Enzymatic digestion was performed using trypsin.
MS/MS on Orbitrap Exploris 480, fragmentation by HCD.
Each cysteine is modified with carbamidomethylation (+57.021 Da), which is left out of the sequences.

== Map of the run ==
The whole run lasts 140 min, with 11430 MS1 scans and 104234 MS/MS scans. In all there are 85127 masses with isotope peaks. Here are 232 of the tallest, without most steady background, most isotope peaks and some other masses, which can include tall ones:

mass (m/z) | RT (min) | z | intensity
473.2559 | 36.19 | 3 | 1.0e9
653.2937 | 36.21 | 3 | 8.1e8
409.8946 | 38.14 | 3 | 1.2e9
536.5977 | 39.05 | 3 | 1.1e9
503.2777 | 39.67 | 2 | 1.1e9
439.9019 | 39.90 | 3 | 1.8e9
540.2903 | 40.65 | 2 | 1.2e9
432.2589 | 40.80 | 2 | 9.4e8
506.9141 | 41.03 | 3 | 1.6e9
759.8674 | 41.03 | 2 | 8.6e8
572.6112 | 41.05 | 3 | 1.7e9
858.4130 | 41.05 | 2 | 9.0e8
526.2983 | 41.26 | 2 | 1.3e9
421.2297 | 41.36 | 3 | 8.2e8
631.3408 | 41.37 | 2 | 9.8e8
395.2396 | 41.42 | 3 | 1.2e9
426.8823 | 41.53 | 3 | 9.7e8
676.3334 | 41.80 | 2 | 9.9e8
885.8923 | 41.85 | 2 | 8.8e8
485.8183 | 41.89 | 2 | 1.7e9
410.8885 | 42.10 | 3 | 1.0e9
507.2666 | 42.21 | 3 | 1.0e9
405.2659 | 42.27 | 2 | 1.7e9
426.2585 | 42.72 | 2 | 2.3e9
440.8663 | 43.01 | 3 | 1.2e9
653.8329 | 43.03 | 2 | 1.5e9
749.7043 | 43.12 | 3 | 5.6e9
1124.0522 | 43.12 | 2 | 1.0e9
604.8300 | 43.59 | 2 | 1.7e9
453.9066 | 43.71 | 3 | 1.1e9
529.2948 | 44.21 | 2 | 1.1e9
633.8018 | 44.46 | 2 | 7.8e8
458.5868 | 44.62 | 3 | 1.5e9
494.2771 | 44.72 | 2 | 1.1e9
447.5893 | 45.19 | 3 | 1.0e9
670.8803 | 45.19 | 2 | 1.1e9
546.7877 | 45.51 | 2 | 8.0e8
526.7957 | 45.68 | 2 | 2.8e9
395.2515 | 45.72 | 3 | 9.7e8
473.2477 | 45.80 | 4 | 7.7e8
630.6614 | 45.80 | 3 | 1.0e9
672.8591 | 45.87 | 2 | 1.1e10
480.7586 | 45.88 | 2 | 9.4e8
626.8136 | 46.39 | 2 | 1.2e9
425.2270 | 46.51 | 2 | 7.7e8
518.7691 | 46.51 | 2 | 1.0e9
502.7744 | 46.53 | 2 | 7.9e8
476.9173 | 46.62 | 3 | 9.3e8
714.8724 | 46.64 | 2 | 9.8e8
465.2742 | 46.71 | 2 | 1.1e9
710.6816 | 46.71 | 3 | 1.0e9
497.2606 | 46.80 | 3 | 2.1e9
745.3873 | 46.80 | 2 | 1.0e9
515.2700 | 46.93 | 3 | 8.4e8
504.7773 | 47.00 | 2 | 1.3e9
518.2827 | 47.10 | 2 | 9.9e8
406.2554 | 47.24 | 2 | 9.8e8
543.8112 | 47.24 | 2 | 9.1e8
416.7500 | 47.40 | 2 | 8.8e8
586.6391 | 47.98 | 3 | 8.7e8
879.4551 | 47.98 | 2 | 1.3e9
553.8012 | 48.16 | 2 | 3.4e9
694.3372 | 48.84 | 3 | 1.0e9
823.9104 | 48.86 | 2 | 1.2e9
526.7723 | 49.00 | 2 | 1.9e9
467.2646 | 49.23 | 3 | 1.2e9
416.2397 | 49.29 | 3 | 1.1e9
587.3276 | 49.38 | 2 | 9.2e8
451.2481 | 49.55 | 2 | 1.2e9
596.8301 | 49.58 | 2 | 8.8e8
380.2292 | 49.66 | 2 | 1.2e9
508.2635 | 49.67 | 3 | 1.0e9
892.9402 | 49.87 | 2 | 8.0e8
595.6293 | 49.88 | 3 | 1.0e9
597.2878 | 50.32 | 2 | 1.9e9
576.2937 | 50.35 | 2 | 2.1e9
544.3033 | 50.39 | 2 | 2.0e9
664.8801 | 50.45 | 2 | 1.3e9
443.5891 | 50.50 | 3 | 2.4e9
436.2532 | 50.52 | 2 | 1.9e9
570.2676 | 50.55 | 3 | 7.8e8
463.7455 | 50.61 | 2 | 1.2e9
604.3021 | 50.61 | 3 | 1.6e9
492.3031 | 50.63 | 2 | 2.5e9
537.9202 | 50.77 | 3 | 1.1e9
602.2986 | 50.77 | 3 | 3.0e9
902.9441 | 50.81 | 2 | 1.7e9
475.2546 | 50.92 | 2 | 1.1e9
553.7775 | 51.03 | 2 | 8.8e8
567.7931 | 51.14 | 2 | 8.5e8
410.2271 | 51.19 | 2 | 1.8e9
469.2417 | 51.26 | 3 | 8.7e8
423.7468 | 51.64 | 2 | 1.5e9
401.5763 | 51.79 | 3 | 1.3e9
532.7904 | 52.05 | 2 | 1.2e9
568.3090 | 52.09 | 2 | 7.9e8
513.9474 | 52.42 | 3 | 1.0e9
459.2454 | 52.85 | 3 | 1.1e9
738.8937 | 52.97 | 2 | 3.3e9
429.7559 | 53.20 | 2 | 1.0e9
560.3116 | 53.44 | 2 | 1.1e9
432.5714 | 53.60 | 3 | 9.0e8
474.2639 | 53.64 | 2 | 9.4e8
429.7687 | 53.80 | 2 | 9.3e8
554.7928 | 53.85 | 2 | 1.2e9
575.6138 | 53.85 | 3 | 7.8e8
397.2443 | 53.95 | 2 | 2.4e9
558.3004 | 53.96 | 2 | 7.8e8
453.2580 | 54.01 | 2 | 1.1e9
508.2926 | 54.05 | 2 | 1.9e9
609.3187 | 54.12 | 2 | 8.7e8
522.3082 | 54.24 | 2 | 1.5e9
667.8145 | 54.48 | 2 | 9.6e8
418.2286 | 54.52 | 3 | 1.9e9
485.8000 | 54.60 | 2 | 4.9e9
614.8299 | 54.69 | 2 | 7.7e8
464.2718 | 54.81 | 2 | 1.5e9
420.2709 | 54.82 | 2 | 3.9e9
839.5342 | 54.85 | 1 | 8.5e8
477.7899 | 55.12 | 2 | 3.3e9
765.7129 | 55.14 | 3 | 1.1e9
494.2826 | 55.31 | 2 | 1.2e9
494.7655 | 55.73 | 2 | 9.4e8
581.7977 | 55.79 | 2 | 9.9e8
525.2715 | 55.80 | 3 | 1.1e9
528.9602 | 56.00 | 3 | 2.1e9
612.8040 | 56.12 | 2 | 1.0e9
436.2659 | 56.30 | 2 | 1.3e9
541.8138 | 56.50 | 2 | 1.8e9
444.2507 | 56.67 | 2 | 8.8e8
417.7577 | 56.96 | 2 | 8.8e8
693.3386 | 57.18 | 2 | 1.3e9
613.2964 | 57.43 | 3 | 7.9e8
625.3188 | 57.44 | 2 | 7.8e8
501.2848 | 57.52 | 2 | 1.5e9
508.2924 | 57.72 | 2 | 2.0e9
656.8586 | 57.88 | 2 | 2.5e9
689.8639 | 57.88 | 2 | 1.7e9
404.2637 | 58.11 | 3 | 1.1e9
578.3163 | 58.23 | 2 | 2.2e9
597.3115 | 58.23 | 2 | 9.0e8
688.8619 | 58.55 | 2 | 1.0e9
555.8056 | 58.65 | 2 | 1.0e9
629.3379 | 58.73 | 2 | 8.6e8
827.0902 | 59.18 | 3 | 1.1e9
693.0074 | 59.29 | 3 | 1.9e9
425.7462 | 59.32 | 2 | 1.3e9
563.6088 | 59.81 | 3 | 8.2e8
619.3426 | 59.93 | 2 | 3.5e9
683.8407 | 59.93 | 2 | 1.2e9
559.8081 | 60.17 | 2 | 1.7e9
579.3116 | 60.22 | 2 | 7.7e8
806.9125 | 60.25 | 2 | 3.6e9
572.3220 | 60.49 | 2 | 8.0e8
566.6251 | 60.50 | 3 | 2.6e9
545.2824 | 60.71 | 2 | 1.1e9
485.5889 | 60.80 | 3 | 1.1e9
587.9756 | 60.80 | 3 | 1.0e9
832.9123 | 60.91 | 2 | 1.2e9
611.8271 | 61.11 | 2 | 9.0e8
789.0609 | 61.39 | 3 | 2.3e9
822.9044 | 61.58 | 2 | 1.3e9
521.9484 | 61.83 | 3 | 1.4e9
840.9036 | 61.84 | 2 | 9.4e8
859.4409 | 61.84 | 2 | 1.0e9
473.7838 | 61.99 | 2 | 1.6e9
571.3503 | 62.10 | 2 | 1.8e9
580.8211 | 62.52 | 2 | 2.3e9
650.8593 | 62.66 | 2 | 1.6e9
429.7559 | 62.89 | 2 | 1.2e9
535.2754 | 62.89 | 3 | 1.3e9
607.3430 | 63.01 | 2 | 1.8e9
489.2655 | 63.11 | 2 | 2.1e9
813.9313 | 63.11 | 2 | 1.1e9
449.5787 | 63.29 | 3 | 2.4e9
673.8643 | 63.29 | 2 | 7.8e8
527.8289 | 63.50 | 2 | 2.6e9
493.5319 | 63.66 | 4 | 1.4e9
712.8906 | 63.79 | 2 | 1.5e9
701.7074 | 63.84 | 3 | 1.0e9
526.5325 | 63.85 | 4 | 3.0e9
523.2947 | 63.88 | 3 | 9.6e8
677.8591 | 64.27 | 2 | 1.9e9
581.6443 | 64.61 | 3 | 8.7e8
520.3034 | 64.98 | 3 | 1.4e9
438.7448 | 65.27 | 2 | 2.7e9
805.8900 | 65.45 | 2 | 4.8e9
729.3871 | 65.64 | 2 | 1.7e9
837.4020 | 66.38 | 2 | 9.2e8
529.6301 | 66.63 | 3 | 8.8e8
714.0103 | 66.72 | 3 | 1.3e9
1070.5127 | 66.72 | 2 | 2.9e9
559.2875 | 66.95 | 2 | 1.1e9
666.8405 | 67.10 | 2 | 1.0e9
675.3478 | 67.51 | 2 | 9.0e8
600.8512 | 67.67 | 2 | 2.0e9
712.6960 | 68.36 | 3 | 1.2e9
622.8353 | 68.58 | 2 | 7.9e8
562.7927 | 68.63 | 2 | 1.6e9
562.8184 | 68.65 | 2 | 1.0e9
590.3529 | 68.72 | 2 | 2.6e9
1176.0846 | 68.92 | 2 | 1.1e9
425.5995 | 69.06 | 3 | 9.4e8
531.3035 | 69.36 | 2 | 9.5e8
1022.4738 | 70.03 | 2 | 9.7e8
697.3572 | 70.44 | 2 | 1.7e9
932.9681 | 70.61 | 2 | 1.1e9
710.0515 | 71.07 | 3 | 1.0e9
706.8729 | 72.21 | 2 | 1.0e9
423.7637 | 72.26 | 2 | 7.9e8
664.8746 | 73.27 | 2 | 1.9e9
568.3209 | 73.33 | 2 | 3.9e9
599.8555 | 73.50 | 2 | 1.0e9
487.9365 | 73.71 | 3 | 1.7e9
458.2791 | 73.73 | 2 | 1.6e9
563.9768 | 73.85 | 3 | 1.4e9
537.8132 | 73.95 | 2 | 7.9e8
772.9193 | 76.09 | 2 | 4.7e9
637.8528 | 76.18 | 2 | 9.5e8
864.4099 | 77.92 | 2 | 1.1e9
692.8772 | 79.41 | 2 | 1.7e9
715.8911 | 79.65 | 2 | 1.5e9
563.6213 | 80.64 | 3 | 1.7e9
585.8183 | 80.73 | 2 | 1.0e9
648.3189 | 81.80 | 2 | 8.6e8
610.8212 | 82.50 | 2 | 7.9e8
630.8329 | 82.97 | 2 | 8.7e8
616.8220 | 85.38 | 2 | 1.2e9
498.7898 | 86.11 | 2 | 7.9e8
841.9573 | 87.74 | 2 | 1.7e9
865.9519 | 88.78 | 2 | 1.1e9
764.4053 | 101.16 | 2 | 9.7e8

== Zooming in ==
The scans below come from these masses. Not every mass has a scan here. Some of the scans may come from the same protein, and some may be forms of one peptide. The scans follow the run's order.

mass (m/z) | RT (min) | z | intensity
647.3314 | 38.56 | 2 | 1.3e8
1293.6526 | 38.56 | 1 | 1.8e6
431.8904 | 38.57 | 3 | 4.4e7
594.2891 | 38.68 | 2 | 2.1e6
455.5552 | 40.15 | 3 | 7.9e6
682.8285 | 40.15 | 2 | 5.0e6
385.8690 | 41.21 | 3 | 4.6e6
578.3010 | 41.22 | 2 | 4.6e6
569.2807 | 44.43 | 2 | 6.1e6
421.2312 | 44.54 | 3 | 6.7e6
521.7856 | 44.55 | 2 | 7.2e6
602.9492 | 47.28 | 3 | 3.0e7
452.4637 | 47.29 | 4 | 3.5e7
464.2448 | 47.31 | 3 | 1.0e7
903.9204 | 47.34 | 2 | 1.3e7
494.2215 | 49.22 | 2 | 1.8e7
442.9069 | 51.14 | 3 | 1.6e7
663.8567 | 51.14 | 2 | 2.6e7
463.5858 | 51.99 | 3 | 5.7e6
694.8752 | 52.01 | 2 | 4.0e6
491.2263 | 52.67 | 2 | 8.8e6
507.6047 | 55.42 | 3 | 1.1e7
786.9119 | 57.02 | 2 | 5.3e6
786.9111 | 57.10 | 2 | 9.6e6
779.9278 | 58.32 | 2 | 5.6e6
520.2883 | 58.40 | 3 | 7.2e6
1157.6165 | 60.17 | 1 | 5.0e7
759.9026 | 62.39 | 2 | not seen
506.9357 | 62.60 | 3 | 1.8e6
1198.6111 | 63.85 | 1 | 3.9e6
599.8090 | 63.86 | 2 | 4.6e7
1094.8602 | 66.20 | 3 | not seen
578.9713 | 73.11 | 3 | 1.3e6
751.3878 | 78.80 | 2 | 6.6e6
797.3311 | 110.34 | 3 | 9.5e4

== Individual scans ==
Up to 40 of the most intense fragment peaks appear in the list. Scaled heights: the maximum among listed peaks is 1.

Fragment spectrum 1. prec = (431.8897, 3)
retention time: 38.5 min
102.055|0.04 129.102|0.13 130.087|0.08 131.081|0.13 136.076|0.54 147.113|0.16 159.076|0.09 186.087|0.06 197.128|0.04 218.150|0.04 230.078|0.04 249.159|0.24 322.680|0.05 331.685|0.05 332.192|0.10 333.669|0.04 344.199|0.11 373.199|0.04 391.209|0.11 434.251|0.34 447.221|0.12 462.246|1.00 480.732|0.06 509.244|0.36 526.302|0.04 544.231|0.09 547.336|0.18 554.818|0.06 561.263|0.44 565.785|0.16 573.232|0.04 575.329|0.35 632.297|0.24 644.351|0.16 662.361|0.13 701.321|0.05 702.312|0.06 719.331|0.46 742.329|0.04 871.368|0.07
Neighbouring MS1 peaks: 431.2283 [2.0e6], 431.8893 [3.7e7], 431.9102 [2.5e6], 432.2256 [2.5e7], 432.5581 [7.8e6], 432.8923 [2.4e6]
What it could be:
#1 RFSALSANDNAK: very high, 99%
Fragment assignments:
129.102: y1-H2O
130.087: y1-NH3
131.081: SA-CO internal
147.113: y1
159.076: SA internal
186.087: AN internal
218.150: y2
230.078: ND internal
322.680: b6-H2O²⁺
331.685: b6²⁺
332.192: y3
373.199: b3-H2O
391.209: b3
434.251: a4
447.221: y4
462.246: b4
544.231: y5-NH3
547.336: a5
561.263: y5
575.329: b5
632.297: y6
644.351: b6-H2O
662.361: b6
701.321: y7-H2O
702.312: y7-NH3
719.331: y7

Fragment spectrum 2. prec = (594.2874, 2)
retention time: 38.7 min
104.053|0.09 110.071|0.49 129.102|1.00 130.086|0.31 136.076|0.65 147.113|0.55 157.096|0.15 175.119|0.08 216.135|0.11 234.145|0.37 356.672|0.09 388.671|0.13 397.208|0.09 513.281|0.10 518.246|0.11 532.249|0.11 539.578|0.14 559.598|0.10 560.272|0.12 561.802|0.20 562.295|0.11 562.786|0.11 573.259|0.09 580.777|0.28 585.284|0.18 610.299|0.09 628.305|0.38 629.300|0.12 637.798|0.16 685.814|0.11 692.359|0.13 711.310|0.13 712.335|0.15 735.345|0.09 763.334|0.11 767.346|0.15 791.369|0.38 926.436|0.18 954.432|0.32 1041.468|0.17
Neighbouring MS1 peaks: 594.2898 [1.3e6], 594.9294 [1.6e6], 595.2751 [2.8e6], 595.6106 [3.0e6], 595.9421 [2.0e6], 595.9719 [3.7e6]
What it could be:
#1 RQLDDYYSK: very high, 99%
Fragment assignments:
129.102: y1-H2O
130.086: y1-NH3
136.076: imm(Y)
147.113: y1
216.135: y2-H2O
234.145: y2
397.208: y3
513.281: b4
560.272: y4
585.284: precursor-H2O²⁺
610.299: b5-H2O
628.305: b5
791.369: b6
926.436: a7
954.432: b7
1041.468: b8

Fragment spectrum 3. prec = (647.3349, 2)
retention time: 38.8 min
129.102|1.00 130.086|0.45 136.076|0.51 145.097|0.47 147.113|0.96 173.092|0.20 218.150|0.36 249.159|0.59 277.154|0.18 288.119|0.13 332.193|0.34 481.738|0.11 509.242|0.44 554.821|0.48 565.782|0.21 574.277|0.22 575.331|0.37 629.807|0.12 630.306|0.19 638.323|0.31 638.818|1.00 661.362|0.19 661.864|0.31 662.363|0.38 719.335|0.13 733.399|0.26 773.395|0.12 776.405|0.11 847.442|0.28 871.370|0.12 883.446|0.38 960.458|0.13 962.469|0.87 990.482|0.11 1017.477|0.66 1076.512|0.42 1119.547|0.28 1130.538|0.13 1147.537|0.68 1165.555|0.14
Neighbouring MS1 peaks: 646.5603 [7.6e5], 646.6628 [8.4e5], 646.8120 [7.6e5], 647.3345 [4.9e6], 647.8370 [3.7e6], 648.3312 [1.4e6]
Same neutral mass as scan 1, in a different charge state and at about the same time. The peaks in common include scan 1's b5, b6, y1, y2, y3 and y7.
What it could be:
#1 RFSALSANDNAK: high, 90%
Fragment assignments:
129.102: y1-H2O
130.086: y1-NH3
147.113: y1
218.150: y2
332.193: y3
481.738: b9²⁺
574.277: b11²⁺
575.331: b5
638.323: precursor-H2O²⁺
638.818: precursor-NH3²⁺
662.363: b6
719.335: y7
733.399: b7
847.442: b8
962.469: b9
990.482: y10
1076.512: b10
1119.547: y11-H2O

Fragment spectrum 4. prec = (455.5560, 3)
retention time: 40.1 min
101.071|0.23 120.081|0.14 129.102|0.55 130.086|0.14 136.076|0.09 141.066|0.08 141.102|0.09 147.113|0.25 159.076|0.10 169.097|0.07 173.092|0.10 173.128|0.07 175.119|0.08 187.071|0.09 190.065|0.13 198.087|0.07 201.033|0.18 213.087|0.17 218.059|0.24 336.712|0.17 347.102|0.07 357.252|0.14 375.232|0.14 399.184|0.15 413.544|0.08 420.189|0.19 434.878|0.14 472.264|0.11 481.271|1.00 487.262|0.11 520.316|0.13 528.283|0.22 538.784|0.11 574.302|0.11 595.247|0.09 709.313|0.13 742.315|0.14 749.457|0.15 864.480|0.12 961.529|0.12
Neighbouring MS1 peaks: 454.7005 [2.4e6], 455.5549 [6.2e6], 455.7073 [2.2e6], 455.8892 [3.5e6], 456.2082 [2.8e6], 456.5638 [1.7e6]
What it could be:
#1 GCADPDTKYPLK: very high, 99%
Fragment assignments:
129.102: y1-H2O
130.086: y1-NH3
136.076: imm(Y)
147.113: y1
159.076: AD-CO internal
187.071: AD internal
190.065: a2
213.087: DP internal
218.059: b2
347.102: CAD internal
357.252: y3
375.232: y6²⁺
472.264: y8-H2O²⁺
481.271: y8²⁺
520.316: y4
538.784: y9²⁺
574.302: y10²⁺
749.457: y6
864.480: y7
961.529: y8

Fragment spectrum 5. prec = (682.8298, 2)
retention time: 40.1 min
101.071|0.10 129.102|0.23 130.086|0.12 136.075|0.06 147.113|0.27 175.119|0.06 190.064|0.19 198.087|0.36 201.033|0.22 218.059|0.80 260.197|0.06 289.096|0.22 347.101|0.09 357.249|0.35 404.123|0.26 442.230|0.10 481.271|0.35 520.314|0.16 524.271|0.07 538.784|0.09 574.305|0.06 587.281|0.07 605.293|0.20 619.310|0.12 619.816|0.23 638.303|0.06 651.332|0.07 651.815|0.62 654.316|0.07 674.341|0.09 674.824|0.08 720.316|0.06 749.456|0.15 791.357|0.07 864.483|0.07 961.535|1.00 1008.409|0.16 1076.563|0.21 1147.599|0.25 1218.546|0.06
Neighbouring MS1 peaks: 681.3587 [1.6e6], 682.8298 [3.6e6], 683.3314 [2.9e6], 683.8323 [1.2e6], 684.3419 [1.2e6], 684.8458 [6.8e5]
The same neutral mass as scan 4, in a different charge state and at about the same time. The peaks in common include scan 4's y3, y4, y6, y7, y8, y8²⁺, y9²⁺ and y10²⁺.
What it could be:
#1 GCADPDTKYPLK: very high, 99%
Fragment assignments:
129.102: y1-H2O
130.086: y1-NH3
136.075: imm(Y)
147.113: y1
190.064: a2
218.059: b2
260.197: y2
289.096: b3
347.101: CAD internal
357.249: y3
404.123: b4
442.230: PDTK internal
481.271: y8²⁺
520.314: y4
538.784: y9²⁺
574.305: y10²⁺
605.293: PDTKY internal
654.316: y11²⁺
749.456: y6
864.483: y7
961.535: y8
1008.409: b9
1076.563: y9
1147.599: y10
1218.546: b11

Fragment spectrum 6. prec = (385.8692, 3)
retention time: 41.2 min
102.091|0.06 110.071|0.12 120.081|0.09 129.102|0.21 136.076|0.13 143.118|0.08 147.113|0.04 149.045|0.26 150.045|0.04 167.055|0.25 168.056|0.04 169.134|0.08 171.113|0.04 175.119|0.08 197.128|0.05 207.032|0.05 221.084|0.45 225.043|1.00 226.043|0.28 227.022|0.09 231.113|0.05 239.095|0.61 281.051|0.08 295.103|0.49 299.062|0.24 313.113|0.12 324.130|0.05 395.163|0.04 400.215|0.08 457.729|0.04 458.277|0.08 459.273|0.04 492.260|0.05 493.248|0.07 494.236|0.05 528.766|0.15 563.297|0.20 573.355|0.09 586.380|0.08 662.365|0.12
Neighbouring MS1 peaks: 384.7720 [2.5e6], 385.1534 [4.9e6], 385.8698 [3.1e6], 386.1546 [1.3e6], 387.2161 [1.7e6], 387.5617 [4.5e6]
What it could be:
#1 VAADHVASVMR: very high, 99%
Fragment assignments:
110.071: imm(H)
143.118: a2
171.113: b2
175.119: y1
400.215: y7²⁺
457.729: y8²⁺
492.260: y4
493.248: y9²⁺
494.236: b5
528.766: y10²⁺
563.297: y5
662.365: y6

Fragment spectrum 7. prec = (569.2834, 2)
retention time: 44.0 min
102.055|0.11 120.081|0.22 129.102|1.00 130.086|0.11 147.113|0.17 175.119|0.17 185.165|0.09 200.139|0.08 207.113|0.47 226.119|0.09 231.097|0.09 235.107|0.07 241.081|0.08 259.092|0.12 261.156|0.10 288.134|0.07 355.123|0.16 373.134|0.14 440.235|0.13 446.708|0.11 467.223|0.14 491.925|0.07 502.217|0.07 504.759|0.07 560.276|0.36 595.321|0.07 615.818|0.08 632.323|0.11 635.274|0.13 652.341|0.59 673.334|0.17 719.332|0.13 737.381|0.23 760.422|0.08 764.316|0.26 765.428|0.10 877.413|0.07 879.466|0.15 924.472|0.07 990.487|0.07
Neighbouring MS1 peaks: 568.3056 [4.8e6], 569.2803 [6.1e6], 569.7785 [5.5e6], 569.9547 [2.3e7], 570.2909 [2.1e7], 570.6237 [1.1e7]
Against scan 1, the neutral mass is about 156.10 Da lighter. Recurring here: that scan's y1 and y7. Moved by the same mass: that scan's b3 to 235.107 (b2 here).
What it could be:
#1 FSALSANDNAK: high, 85%
#2 EENLSLNYR: very low, 5%
The fragments do not clearly separate these candidates.
Fragment assignments under the best match:
120.081: imm(F)
129.102: y1-H2O
130.086: y1-NH3
147.113: y1
200.139: y2-H2O
207.113: a2
235.107: b2
288.134: b3-H2O
560.276: precursor-H2O²⁺
673.334: b7-H2O
719.332: y7
990.487: y10

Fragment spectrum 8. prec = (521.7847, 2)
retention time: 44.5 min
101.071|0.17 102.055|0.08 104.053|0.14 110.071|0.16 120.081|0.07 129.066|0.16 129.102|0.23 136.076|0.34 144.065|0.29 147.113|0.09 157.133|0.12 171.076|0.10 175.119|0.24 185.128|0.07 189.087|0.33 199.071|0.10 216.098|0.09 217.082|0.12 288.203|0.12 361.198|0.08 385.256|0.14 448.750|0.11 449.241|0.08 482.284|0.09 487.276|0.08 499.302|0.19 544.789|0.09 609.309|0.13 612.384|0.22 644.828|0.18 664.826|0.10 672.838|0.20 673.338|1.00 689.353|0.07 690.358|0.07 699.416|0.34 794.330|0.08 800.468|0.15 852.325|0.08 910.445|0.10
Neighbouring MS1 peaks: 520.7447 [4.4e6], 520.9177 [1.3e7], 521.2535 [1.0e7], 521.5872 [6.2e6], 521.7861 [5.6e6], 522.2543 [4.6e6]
What it could be:
#1 GANTSINPIR: very high, 99%
Fragment assignments:
101.071: a2
129.066: b2
175.119: y1
288.203: y2
385.256: y3
448.750: y8-H2O²⁺
449.241: y8-NH3²⁺
499.302: y4
612.384: y5
699.416: y6
800.468: y7

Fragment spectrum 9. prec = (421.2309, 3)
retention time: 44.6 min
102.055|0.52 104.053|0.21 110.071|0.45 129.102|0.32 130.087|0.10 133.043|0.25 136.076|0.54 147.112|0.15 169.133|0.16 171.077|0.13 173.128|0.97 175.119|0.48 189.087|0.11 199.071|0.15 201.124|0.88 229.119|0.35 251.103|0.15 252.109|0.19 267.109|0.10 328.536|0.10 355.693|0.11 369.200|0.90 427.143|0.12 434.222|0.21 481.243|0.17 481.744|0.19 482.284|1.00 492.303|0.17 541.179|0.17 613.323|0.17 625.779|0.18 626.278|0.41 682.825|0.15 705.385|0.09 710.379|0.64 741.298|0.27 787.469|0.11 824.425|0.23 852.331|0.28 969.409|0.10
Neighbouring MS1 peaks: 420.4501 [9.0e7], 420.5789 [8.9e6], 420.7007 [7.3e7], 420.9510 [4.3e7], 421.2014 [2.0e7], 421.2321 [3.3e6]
What it could be: unassigned
Part of the spectrum fits: VESLCEHNPMLGHR (4+, m/z 420.45): y1 175.119, b2 229.119, y3 369.200, y4 482.284, y5 613.323, y6 710.379, y7 824.425, b8 969.409

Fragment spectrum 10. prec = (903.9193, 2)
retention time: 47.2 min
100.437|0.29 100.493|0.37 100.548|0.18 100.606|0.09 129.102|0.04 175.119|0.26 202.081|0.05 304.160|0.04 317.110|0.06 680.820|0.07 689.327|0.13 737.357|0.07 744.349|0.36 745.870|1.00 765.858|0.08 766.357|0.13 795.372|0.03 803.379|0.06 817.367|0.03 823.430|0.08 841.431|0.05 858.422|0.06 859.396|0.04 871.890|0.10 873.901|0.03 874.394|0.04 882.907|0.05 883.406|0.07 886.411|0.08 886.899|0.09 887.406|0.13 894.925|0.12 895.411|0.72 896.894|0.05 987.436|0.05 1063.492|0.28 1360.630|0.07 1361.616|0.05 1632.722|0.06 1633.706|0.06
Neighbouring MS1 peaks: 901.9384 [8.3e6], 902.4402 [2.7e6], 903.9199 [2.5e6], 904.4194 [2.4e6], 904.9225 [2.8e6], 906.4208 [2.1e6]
What it could be:
#1 NSDLPHRQDFCYVR: high, 90%
Fragment assignments:
175.119: y1
202.081: b2
317.110: b3
680.820: y10-NH3²⁺
689.327: y10²⁺
737.357: y11-NH3²⁺
744.349: y5
745.870: y11²⁺
803.379: y12²⁺
895.411: precursor-NH3²⁺
987.436: y7
1063.492: b9
1360.630: y10-NH3
1632.722: b13

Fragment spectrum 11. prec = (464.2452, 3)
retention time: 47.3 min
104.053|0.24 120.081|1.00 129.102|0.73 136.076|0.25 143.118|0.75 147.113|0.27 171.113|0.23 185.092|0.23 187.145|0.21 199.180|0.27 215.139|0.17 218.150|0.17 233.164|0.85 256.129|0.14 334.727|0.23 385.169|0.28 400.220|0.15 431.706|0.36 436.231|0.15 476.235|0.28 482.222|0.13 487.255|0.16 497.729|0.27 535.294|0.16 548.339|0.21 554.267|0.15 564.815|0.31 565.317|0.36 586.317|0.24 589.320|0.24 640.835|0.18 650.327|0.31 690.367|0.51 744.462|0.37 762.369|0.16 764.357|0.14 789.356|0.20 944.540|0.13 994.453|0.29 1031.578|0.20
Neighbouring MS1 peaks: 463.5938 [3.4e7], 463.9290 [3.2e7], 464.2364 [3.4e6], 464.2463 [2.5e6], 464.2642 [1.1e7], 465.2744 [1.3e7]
What it could be:
#1 AVLLTEDEMNKK: high, 90%
Fragment assignments:
104.053: imm(M)
129.102: y1-H2O
143.118: a2
147.113: y1
171.113: b2
497.729: y8²⁺
554.267: y9²⁺
764.357: y6
994.453: y8

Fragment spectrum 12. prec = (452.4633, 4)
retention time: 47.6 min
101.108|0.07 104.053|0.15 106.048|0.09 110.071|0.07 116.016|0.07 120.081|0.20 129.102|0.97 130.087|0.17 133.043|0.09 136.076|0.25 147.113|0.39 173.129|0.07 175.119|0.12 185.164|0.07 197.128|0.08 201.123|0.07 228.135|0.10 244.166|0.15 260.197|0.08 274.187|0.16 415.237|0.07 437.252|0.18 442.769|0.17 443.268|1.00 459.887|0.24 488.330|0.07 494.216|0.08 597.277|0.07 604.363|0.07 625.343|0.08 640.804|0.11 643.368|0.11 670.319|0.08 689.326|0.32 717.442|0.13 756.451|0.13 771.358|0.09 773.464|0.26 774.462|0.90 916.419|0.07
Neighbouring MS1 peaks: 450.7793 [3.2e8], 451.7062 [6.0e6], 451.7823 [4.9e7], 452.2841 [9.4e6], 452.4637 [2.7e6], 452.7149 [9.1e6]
What it could be:
#1 NSDLPHRQDFCYVR: very high, 99%
Fragment assignments:
110.071: imm(H)
120.081: imm(F)
133.043: imm(C(cam))
136.076: imm(Y)
175.119: y1
274.187: y2
437.252: y3
459.887: y10³⁺
494.216: y7²⁺
597.277: y4
640.804: y9²⁺
689.326: y10²⁺

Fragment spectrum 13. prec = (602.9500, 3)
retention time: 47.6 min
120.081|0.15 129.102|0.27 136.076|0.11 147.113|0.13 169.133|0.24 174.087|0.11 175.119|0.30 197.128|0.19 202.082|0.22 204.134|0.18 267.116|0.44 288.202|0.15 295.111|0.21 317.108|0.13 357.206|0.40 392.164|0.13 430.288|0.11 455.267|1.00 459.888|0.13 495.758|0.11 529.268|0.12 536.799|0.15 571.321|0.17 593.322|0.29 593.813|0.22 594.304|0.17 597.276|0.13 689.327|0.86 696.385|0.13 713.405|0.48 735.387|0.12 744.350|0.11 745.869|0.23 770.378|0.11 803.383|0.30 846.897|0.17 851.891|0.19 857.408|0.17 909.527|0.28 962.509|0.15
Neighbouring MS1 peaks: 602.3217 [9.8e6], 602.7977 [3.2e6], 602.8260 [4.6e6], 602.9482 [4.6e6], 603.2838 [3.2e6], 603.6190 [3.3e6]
Same neutral mass as scan 12, in a different charge state and at about the same time. Recurring here: that scan's y1, y4 and y10²⁺.
What it could be:
#1 NSDLPHRQDFCYVR: very high, 99%
Fragment assignments:
120.081: imm(F)
136.076: imm(Y)
174.087: a2
175.119: y1
202.082: b2
317.108: b3
597.276: y4
689.327: y10²⁺
744.350: y5
745.869: y11²⁺
803.383: y12²⁺
846.897: y13²⁺
Further peaks fit a co-eluting peptide: MYPVPADVRR (2+, m/z 602.32): b2 295.111, b3 392.164, y3 430.288, y6 713.405, y8 909.527

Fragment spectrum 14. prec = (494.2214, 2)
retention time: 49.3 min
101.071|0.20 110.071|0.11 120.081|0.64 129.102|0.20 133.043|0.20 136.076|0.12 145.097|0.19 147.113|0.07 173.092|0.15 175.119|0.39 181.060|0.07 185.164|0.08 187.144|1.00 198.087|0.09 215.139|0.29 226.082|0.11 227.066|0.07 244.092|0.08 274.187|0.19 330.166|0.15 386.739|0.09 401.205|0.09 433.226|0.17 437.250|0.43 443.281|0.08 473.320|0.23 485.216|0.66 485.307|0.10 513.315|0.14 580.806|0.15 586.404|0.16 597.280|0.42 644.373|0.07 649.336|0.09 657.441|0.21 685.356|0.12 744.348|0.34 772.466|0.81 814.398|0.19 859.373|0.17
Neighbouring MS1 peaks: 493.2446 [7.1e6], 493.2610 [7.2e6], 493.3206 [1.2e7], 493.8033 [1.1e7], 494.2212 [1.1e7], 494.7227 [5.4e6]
Relative to scan 10, this peptide measures about 819.40 Da lighter. Shared peaks include that scan's y1 and y5. Shifted by that mass: scan 10's b9 to 244.092 (b2 here).
What it could be:
#1 QDFCYVR: very high, 99%
Fragment assignments:
101.071: a1
120.081: imm(F)
133.043: imm(C(cam))
136.076: imm(Y)
175.119: y1
226.082: b2-H2O
227.066: b2-NH3
244.092: b2
274.187: y2
437.250: y3
485.216: precursor-H2O²⁺
597.280: y4
744.348: y5
859.373: y6
Further peaks fit a co-eluting peptide: TLDALGLRK (2+, m/z 493.80): y1 147.113, b2 215.139, b3 330.166, b4 401.205, y4 473.320, y5 586.404, y6 657.441, y7 772.466

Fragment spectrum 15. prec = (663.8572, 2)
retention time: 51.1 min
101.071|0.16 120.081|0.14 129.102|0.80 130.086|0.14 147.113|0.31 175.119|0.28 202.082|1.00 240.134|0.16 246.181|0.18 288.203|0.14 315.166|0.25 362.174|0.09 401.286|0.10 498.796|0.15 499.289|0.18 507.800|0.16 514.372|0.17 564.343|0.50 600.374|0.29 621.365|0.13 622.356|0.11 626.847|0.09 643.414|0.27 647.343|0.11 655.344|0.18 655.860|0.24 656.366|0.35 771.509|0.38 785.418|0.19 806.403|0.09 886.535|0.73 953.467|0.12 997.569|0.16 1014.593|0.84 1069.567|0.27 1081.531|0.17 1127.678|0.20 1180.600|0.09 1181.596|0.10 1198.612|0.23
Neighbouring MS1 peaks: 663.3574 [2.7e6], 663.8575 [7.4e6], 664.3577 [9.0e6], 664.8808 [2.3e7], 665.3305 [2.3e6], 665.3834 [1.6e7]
What it could be:
#1 KEGNLYTFQVK: very high, 99%
Fragment assignments:
101.071: imm(Q)
120.081: imm(F)
129.102: y1-H2O
130.086: y1-NH3
147.113: y1
240.134: b2-H2O
246.181: y2
315.166: b3
622.356: y5
655.344: precursor-NH3²⁺
785.418: y6
806.403: b7
953.467: b8
1069.567: y9
1081.531: b9
1180.600: b10
1181.596: b10 M+1
1198.612: y10

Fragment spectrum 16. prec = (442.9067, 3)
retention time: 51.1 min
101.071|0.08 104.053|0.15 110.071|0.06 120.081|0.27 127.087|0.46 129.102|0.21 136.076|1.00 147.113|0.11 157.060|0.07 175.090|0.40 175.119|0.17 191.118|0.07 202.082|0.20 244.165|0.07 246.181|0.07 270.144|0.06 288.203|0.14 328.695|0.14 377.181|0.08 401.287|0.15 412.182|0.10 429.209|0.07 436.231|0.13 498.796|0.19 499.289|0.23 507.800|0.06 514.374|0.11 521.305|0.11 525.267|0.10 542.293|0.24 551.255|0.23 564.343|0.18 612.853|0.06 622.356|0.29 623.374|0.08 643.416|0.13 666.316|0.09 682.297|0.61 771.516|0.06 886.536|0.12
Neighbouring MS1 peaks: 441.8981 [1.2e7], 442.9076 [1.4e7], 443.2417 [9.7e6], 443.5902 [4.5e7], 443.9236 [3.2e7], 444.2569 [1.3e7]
Same neutral mass as scan 15, at another charge and at about the same time. Shared peaks include scan 15's y1, y2 and y5.
What it could be:
#1 KEGNLYTFQVK: very high, 99%
Fragment assignments:
101.071: imm(Q)
120.081: imm(F)
129.102: y1-H2O
136.076: imm(Y)
147.113: y1
246.181: y2
377.181: TFQ internal
412.182: b4-NH3
429.209: b4
521.305: y4
525.267: b5-NH3
542.293: b5
622.356: y5
Further peaks fit a co-eluting peptide: SNIQDKELILR (3+, m/z 443.59): y1 175.119, b2 202.082, y2 288.203, y3 401.287, y4 514.374, y5 643.416, y7 886.536

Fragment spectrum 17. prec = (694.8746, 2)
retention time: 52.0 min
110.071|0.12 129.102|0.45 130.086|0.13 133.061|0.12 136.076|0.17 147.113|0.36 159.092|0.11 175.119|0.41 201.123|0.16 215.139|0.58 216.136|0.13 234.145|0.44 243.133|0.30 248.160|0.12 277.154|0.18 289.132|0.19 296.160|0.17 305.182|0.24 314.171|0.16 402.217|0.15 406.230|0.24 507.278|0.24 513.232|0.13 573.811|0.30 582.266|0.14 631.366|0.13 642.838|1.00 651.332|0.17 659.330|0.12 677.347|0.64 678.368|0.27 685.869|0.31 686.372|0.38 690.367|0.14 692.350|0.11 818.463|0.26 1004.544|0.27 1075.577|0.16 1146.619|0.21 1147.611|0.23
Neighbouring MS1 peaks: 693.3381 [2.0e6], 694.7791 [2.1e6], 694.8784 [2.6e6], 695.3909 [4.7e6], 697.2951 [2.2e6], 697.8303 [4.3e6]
What it could be:
#1 EIAAWKEEVVSK: very high, 99%
Fragment assignments:
129.102: y1-H2O
130.086: y1-NH3
147.113: y1
159.092: imm(W)
215.139: a2
216.136: y2-H2O
234.145: y2
243.133: b2
296.160: b3-H2O
314.171: b3
573.811: y10²⁺
685.869: precursor-H2O²⁺
686.372: precursor-H2O²⁺ M+1
690.367: y6
818.463: y7
1004.544: y8
1075.577: y9
1146.619: y10

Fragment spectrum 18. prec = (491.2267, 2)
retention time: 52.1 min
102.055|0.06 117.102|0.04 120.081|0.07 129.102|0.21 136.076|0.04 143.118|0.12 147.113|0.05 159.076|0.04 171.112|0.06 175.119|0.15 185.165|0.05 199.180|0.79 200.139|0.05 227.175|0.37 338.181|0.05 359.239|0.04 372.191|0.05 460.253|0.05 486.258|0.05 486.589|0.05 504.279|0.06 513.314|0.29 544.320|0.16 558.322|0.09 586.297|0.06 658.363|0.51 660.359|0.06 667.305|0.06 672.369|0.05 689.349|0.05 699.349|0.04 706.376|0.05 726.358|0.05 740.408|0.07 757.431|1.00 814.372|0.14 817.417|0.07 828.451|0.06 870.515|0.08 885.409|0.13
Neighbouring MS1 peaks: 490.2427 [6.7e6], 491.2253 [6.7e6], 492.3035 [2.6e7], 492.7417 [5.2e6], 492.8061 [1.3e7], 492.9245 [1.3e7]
What it could be: no peptide assigned

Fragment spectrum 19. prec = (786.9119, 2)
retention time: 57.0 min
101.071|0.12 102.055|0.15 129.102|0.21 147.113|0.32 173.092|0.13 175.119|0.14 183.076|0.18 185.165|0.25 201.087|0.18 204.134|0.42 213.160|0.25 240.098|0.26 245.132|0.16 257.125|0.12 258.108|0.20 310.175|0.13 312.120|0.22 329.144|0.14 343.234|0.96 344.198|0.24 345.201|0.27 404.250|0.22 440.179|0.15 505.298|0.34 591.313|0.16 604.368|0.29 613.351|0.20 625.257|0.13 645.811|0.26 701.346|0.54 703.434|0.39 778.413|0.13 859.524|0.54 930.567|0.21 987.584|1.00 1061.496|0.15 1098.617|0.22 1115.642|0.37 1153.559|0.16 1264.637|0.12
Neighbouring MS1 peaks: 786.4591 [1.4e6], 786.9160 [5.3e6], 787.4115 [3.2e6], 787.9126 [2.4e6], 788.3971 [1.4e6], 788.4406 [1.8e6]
What it could be:
#1 EAEQQGAGVVVTSIGK: very high, 99%
Fragment assignments:
101.071: imm(Q)
102.055: a1
129.102: y1-H2O
147.113: y1
173.092: a2
183.076: b2-H2O
201.087: b2
204.134: y2
240.098: EQ-H2O internal
257.125: QQ internal
258.108: EQ internal
312.120: b3-H2O
329.144: AEQ internal
404.250: y4
440.179: b4-H2O
505.298: y5
604.368: y6
613.351: y13-H2O²⁺
625.257: b6-H2O
703.434: y7
859.524: y9
930.567: y10
987.584: y11
1098.617: y12-NH3
1115.642: y12

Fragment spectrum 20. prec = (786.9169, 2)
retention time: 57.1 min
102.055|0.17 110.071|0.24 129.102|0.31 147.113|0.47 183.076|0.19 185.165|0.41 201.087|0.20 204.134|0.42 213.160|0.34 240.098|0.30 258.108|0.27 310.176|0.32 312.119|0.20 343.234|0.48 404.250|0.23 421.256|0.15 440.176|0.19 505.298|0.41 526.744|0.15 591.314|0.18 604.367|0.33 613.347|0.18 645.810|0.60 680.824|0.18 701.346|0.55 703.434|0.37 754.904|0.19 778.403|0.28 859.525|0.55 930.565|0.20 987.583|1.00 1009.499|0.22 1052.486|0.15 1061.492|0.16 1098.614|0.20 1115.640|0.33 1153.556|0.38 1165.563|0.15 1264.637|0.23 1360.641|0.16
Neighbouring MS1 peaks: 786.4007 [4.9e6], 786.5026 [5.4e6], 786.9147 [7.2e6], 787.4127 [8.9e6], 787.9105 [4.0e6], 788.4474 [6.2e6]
The same precursor as scan 19 and at about the same time. Recurring here: that scan's y4, y5, y6, y7, y9, y10, y11 and y12.
What it could be:
#1 EAEQQGAGVVVTSIGK: very high, 99%
Fragment assignments:
102.055: a1
129.102: y1-H2O
147.113: y1
183.076: b2-H2O
201.087: b2
204.134: y2
240.098: EQ-H2O internal
258.108: EQ internal
312.119: b3-H2O
404.250: y4
440.176: b4-H2O
505.298: y5
604.367: y6
613.347: y13-H2O²⁺
703.434: y7
778.403: precursor-NH3²⁺
859.525: y9
930.565: y10
987.583: y11
1098.614: y12-NH3
1115.640: y12
Further peaks fit a co-eluting peptide: LGIHGSPTCELVYK (2+, m/z 787.41): y2 310.176, b4 421.256, y8 1009.499, b10 1052.486, y10 1153.556, b11 1165.563, b12 1264.637

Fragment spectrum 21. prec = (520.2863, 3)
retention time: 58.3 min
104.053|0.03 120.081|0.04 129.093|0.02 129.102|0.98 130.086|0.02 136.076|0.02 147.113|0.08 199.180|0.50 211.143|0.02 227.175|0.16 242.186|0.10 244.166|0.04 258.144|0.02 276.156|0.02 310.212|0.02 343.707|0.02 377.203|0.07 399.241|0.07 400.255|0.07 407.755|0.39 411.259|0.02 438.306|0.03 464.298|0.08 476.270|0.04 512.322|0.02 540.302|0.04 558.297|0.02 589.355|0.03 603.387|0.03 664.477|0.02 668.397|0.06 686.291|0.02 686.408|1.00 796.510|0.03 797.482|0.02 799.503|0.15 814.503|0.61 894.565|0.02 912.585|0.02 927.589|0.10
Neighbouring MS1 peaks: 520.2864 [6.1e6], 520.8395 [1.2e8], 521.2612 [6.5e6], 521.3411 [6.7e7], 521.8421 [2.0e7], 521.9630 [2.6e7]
What it could be:
#1 KLPVVFSTEQADPK: high, 90%
Fragment assignments:
120.081: imm(F)
129.102: y1-H2O
130.086: y1-NH3
147.113: y1
211.143: b4-NH3²⁺
242.186: b2
244.166: y2
438.306: b4

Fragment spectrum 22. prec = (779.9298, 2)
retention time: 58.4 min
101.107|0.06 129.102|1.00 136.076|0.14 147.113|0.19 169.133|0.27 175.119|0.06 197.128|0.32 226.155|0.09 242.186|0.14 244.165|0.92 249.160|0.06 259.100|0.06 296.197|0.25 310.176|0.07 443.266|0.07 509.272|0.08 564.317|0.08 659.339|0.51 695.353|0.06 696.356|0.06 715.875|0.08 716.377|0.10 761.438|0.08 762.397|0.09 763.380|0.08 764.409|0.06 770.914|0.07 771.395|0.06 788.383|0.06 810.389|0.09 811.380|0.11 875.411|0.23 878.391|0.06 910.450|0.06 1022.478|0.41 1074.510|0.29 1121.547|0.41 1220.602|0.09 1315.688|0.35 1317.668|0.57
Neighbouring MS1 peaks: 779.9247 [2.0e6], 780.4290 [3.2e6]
The same neutral mass as scan 21, in a different charge state and at about the same time. Shared peaks include scan 21's b2, y1 and y2.
What it could be:
#1 KLPVVFSTEQADPK: very high, 99%
Fragment assignments:
101.107: a1
129.102: y1-H2O
147.113: y1
169.133: PV-CO internal
197.128: PV internal
226.155: y2-H2O
242.186: b2
244.165: y2
296.197: PVV internal
443.266: PVVF internal
659.339: y12²⁺
715.875: y13²⁺
716.377: y13²⁺ M+1
788.383: y7
875.411: y8
1022.478: y9
1121.547: y10
1315.688: b12
1317.668: y12

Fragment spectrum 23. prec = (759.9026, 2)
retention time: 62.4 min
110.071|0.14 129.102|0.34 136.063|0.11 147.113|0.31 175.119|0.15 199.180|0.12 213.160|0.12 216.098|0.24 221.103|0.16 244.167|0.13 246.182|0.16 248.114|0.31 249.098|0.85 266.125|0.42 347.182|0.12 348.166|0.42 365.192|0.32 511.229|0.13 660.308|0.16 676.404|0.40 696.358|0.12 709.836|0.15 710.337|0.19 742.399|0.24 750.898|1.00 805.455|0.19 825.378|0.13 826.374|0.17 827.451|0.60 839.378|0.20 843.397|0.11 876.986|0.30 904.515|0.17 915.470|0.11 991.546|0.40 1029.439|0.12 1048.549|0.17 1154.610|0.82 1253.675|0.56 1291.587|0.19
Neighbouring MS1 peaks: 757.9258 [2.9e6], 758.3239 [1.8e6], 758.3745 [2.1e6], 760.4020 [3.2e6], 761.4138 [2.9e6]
What it could be:
#1 QHVYSVEPFSVVK: very high, 99%
Fragment assignments:
110.071: imm(H)
129.102: y1-H2O
147.113: y1
246.182: y2
248.114: b2-H2O
249.098: b2-NH3
266.125: b2
347.182: b3-H2O
348.166: b3-NH3
365.192: b3
511.229: b4-NH3
676.404: y6
750.898: precursor-H2O²⁺
826.374: b7-NH3
843.397: b7
904.515: y8
991.546: y9
1154.610: y10
1253.675: y11

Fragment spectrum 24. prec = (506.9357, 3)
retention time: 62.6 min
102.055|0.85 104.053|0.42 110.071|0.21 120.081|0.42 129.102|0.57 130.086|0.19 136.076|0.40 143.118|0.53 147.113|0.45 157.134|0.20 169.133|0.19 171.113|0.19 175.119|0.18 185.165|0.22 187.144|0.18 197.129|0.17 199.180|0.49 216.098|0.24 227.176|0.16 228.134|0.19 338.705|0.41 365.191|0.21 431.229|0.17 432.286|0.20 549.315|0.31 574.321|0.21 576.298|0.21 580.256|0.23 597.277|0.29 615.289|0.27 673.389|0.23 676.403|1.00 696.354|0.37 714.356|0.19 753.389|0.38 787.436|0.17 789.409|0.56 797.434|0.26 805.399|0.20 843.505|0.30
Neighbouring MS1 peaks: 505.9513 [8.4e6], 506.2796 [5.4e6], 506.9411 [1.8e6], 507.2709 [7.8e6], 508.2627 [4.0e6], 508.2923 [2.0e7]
Same neutral mass as scan 23, at another charge and at about the same time. Shared peaks include scan 23's b3, y1 and y6.
What it could be:
#1 QHVYSVEPFSVVK: very high, 98%
Fragment assignments:
102.055: imm(E)
110.071: imm(H)
120.081: imm(F)
129.102: y1-H2O
130.086: y1-NH3
136.076: imm(Y)
147.113: y1
338.705: y6²⁺
365.191: b3
431.229: PFSV internal
432.286: y4
597.277: b5-H2O
615.289: b5
676.403: y6
714.356: b6
787.436: y7-H2O

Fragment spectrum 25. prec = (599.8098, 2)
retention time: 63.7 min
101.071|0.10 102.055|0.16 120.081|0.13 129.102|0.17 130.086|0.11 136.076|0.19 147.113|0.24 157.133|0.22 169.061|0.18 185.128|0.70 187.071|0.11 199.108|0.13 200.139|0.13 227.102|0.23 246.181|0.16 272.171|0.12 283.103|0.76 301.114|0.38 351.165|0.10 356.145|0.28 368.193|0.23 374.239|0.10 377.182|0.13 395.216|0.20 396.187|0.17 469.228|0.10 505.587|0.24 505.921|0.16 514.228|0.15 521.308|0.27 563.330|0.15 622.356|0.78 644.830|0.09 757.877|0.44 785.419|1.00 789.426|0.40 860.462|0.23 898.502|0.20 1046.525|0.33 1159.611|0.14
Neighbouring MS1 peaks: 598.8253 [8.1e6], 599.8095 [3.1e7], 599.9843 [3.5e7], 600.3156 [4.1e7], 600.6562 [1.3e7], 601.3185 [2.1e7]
Relative to scan 16, the neutral mass is about 128.09 Da lighter. Shared peaks include that scan's y1, y2, y4 and y5. Shifted by that mass: scan 16's b4 to 301.114 (b3 here).
What it could be:
#1 EGNLYTFQVK: very high, 99%
Fragment assignments:
101.071: imm(Q)
102.055: a1
120.081: imm(F)
129.102: y1-H2O
130.086: y1-NH3
136.076: imm(Y)
147.113: y1
169.061: b2-H2O
187.071: b2
246.181: y2
283.103: b3-H2O
301.114: b3
374.239: y3
377.182: TFQ internal
396.187: b4-H2O
521.308: y4
622.356: y5
785.419: y6
898.502: y7
Further peaks fit a co-eluting peptide: IAVPEELGEAPEYKPR (3+, m/z 599.98): b2 185.128, y2 272.171, y4 563.330, y6 789.426, y7 860.462, y9 1046.525, y10 1159.611

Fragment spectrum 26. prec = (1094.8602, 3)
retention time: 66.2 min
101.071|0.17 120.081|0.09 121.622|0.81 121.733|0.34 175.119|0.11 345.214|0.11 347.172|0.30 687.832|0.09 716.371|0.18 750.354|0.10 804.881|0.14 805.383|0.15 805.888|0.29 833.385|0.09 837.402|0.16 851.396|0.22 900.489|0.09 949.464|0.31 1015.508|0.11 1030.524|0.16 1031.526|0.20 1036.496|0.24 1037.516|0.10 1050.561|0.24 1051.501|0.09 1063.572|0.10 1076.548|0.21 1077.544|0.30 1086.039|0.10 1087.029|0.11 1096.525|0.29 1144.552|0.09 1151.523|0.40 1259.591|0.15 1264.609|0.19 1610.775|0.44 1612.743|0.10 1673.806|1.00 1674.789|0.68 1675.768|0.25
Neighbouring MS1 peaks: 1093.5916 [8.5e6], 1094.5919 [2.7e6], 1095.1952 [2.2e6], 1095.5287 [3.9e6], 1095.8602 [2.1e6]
What it could be: unassigned

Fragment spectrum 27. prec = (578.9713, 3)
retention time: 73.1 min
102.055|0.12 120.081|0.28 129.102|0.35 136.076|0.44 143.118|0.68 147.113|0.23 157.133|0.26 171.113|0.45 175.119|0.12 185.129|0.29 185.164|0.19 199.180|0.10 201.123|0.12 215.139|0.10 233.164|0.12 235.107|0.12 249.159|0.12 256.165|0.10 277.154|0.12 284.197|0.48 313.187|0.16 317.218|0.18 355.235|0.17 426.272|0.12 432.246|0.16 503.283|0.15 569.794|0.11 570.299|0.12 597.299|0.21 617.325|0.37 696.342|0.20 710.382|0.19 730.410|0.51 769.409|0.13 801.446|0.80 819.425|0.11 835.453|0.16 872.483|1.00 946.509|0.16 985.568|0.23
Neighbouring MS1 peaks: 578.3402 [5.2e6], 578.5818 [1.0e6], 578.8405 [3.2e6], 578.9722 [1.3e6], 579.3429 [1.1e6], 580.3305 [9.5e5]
What it could be: no confident match

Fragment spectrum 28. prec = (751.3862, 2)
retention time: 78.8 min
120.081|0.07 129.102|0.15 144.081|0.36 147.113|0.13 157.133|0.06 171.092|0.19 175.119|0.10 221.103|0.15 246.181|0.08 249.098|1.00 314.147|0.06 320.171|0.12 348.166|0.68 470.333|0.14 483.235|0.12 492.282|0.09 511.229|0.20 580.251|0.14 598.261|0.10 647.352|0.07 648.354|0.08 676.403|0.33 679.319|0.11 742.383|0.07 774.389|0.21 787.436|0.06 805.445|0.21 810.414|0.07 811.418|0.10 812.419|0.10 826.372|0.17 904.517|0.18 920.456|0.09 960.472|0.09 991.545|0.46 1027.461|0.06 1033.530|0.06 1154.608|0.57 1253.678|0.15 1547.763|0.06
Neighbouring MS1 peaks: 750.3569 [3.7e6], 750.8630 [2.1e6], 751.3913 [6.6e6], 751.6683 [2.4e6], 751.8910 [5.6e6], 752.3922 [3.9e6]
Relative to scan 24, this peptide measures about 17.03 Da lighter. Recurring here: scan 24's y1 and y6. Moved by the same mass: that scan's b3 to 348.166, b5 to 598.261.
What it could be:
#1 (-17.03)-QHVYSVEPFSVVK: very high, 99%
Fragment assignments:
120.081: imm(F)
129.102: y1-H2O
147.113: y1
221.103: a2
246.181: y2
249.098: b2
320.171: a3
348.166: b3
483.235: a4
511.229: b4
580.251: b5-H2O
598.261: b5
676.403: y6
679.319: b6-H2O
742.383: precursor-H2O²⁺
787.436: y7-H2O
805.445: y7
826.372: b7
904.517: y8
991.545: y9
1154.608: y10
1253.678: y11

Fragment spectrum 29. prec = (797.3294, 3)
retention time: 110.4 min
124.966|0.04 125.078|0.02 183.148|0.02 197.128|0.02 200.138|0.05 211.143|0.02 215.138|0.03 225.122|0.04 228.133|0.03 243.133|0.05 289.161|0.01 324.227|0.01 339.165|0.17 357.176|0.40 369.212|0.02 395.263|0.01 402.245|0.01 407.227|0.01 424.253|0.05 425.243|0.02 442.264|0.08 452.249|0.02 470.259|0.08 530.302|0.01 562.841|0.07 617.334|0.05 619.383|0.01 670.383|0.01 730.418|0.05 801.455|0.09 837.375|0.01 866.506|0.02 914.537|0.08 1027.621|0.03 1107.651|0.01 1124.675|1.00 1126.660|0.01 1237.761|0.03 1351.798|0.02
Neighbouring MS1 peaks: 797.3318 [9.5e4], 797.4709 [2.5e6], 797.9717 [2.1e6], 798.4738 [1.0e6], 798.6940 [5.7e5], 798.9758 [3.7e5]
What it could be: unknown
Part of the spectrum fits: ELNIPIIALSQLNR (2+, m/z 797.47): b2 243.133, y2 289.161, b3 357.176, y3 402.245, b4 470.259, y4 530.302, y5 617.334, y6 730.418, y7 801.455, y8 914.537, y9 1027.621, y10 1124.675, y11 1237.761, y12 1351.798

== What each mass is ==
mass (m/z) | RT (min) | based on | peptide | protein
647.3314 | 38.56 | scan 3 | RFSALSANDNAK | Maltodextrin phosphorylase (A0A6N2UTD9)
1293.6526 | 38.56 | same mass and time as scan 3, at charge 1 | RFSALSANDNAK | Maltodextrin phosphorylase (A0A6N2UTD9)
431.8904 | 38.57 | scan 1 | RFSALSANDNAK | Maltodextrin phosphorylase (A0A6N2UTD9)
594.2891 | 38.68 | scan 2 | RQLDDYYSK | Maltodextrin phosphorylase (A0A6N2UTD9)
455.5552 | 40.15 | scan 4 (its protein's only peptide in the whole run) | GCADPDTKYPLK | Aldose 1-epimerase (A0A6N2VIF0) (rests on one peptide)
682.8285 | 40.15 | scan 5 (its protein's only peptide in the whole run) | GCADPDTKYPLK | Aldose 1-epimerase (A0A6N2VIF0) (rests on one peptide)
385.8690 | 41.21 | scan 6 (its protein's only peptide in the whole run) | VAADHVASVMR | gmd (rests on one peptide)
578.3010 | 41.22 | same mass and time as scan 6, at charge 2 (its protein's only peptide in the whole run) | VAADHVASVMR | gmd (rests on one peptide)
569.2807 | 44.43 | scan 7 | FSALSANDNAK | Maltodextrin phosphorylase (A0A6N2UTD9)
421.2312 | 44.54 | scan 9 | unknown | -
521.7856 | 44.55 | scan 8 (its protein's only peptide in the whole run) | GANTSINPIR | Transcriptional regulator (A0A414LIB3) (rests on one peptide)
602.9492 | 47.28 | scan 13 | NSDLPHRQDFCYVR | Maltodextrin phosphorylase (A0A6N2UTD9)
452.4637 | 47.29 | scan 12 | NSDLPHRQDFCYVR | Maltodextrin phosphorylase (A0A6N2UTD9)
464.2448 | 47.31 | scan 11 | AVLLTEDEMNKK | tcdA
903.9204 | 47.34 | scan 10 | NSDLPHRQDFCYVR | Maltodextrin phosphorylase (A0A6N2UTD9)
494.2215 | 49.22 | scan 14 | QDFCYVR | Maltodextrin phosphorylase (A0A6N2UTD9)
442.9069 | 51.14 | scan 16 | KEGNLYTFQVK | Maltodextrin phosphorylase (A0A6N2UTD9)
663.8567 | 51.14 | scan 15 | KEGNLYTFQVK | Maltodextrin phosphorylase (A0A6N2UTD9)
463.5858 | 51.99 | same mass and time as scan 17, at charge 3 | EIAAWKEEVVSK | Maltodextrin phosphorylase (A0A6N2UTD9)
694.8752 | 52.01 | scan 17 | EIAAWKEEVVSK | Maltodextrin phosphorylase (A0A6N2UTD9)
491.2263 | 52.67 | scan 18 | unknown | -
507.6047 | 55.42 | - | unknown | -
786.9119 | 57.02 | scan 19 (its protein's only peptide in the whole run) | EAEQQGAGVVVTSIGK | Putative ABC transporter ATP-binding protein/MT0079 (A0A6N2WFJ4) (rests on one peptide)
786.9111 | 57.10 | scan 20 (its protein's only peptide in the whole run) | EAEQQGAGVVVTSIGK | Putative ABC transporter ATP-binding protein/MT0079 (A0A6N2WFJ4) (rests on one peptide)
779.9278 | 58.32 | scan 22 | KLPVVFSTEQADPK | tcdA
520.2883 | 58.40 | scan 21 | KLPVVFSTEQADPK | tcdA
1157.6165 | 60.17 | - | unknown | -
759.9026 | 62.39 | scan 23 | QHVYSVEPFSVVK | Maltodextrin phosphorylase (A0A6N2UTD9)
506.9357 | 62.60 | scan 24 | QHVYSVEPFSVVK | Maltodextrin phosphorylase (A0A6N2UTD9)
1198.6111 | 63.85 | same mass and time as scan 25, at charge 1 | EGNLYTFQVK | Maltodextrin phosphorylase (A0A6N2UTD9)
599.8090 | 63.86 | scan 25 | EGNLYTFQVK | Maltodextrin phosphorylase (A0A6N2UTD9)
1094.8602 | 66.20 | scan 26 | unknown | -
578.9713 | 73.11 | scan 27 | unknown | -
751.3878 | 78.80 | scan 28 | (-17.03)-QHVYSVEPFSVVK | Maltodextrin phosphorylase (A0A6N2UTD9)
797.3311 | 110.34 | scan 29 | unknown | -

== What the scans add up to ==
- Scans 1, 2, 3, 7, 10, 12, 13, 14, 15, 16, 17, 23, 24, 25 and 28: 9 peptides of Maltodextrin phosphorylase (malP_2, A0A6N2UTD9, Bacteroides intestinalis). These scans cover residues 699-707, 715-726, 729-740, 796-819 and 838-851 of its 854 residues.
- Scans 11, 21 and 22: 2 peptides of tRNA threonylcarbamoyladenosine dehydratase (tcdA, A0A6N2X6U6, Bacteroides intestinalis). These scans cover residues 186-211 of its 236 residues.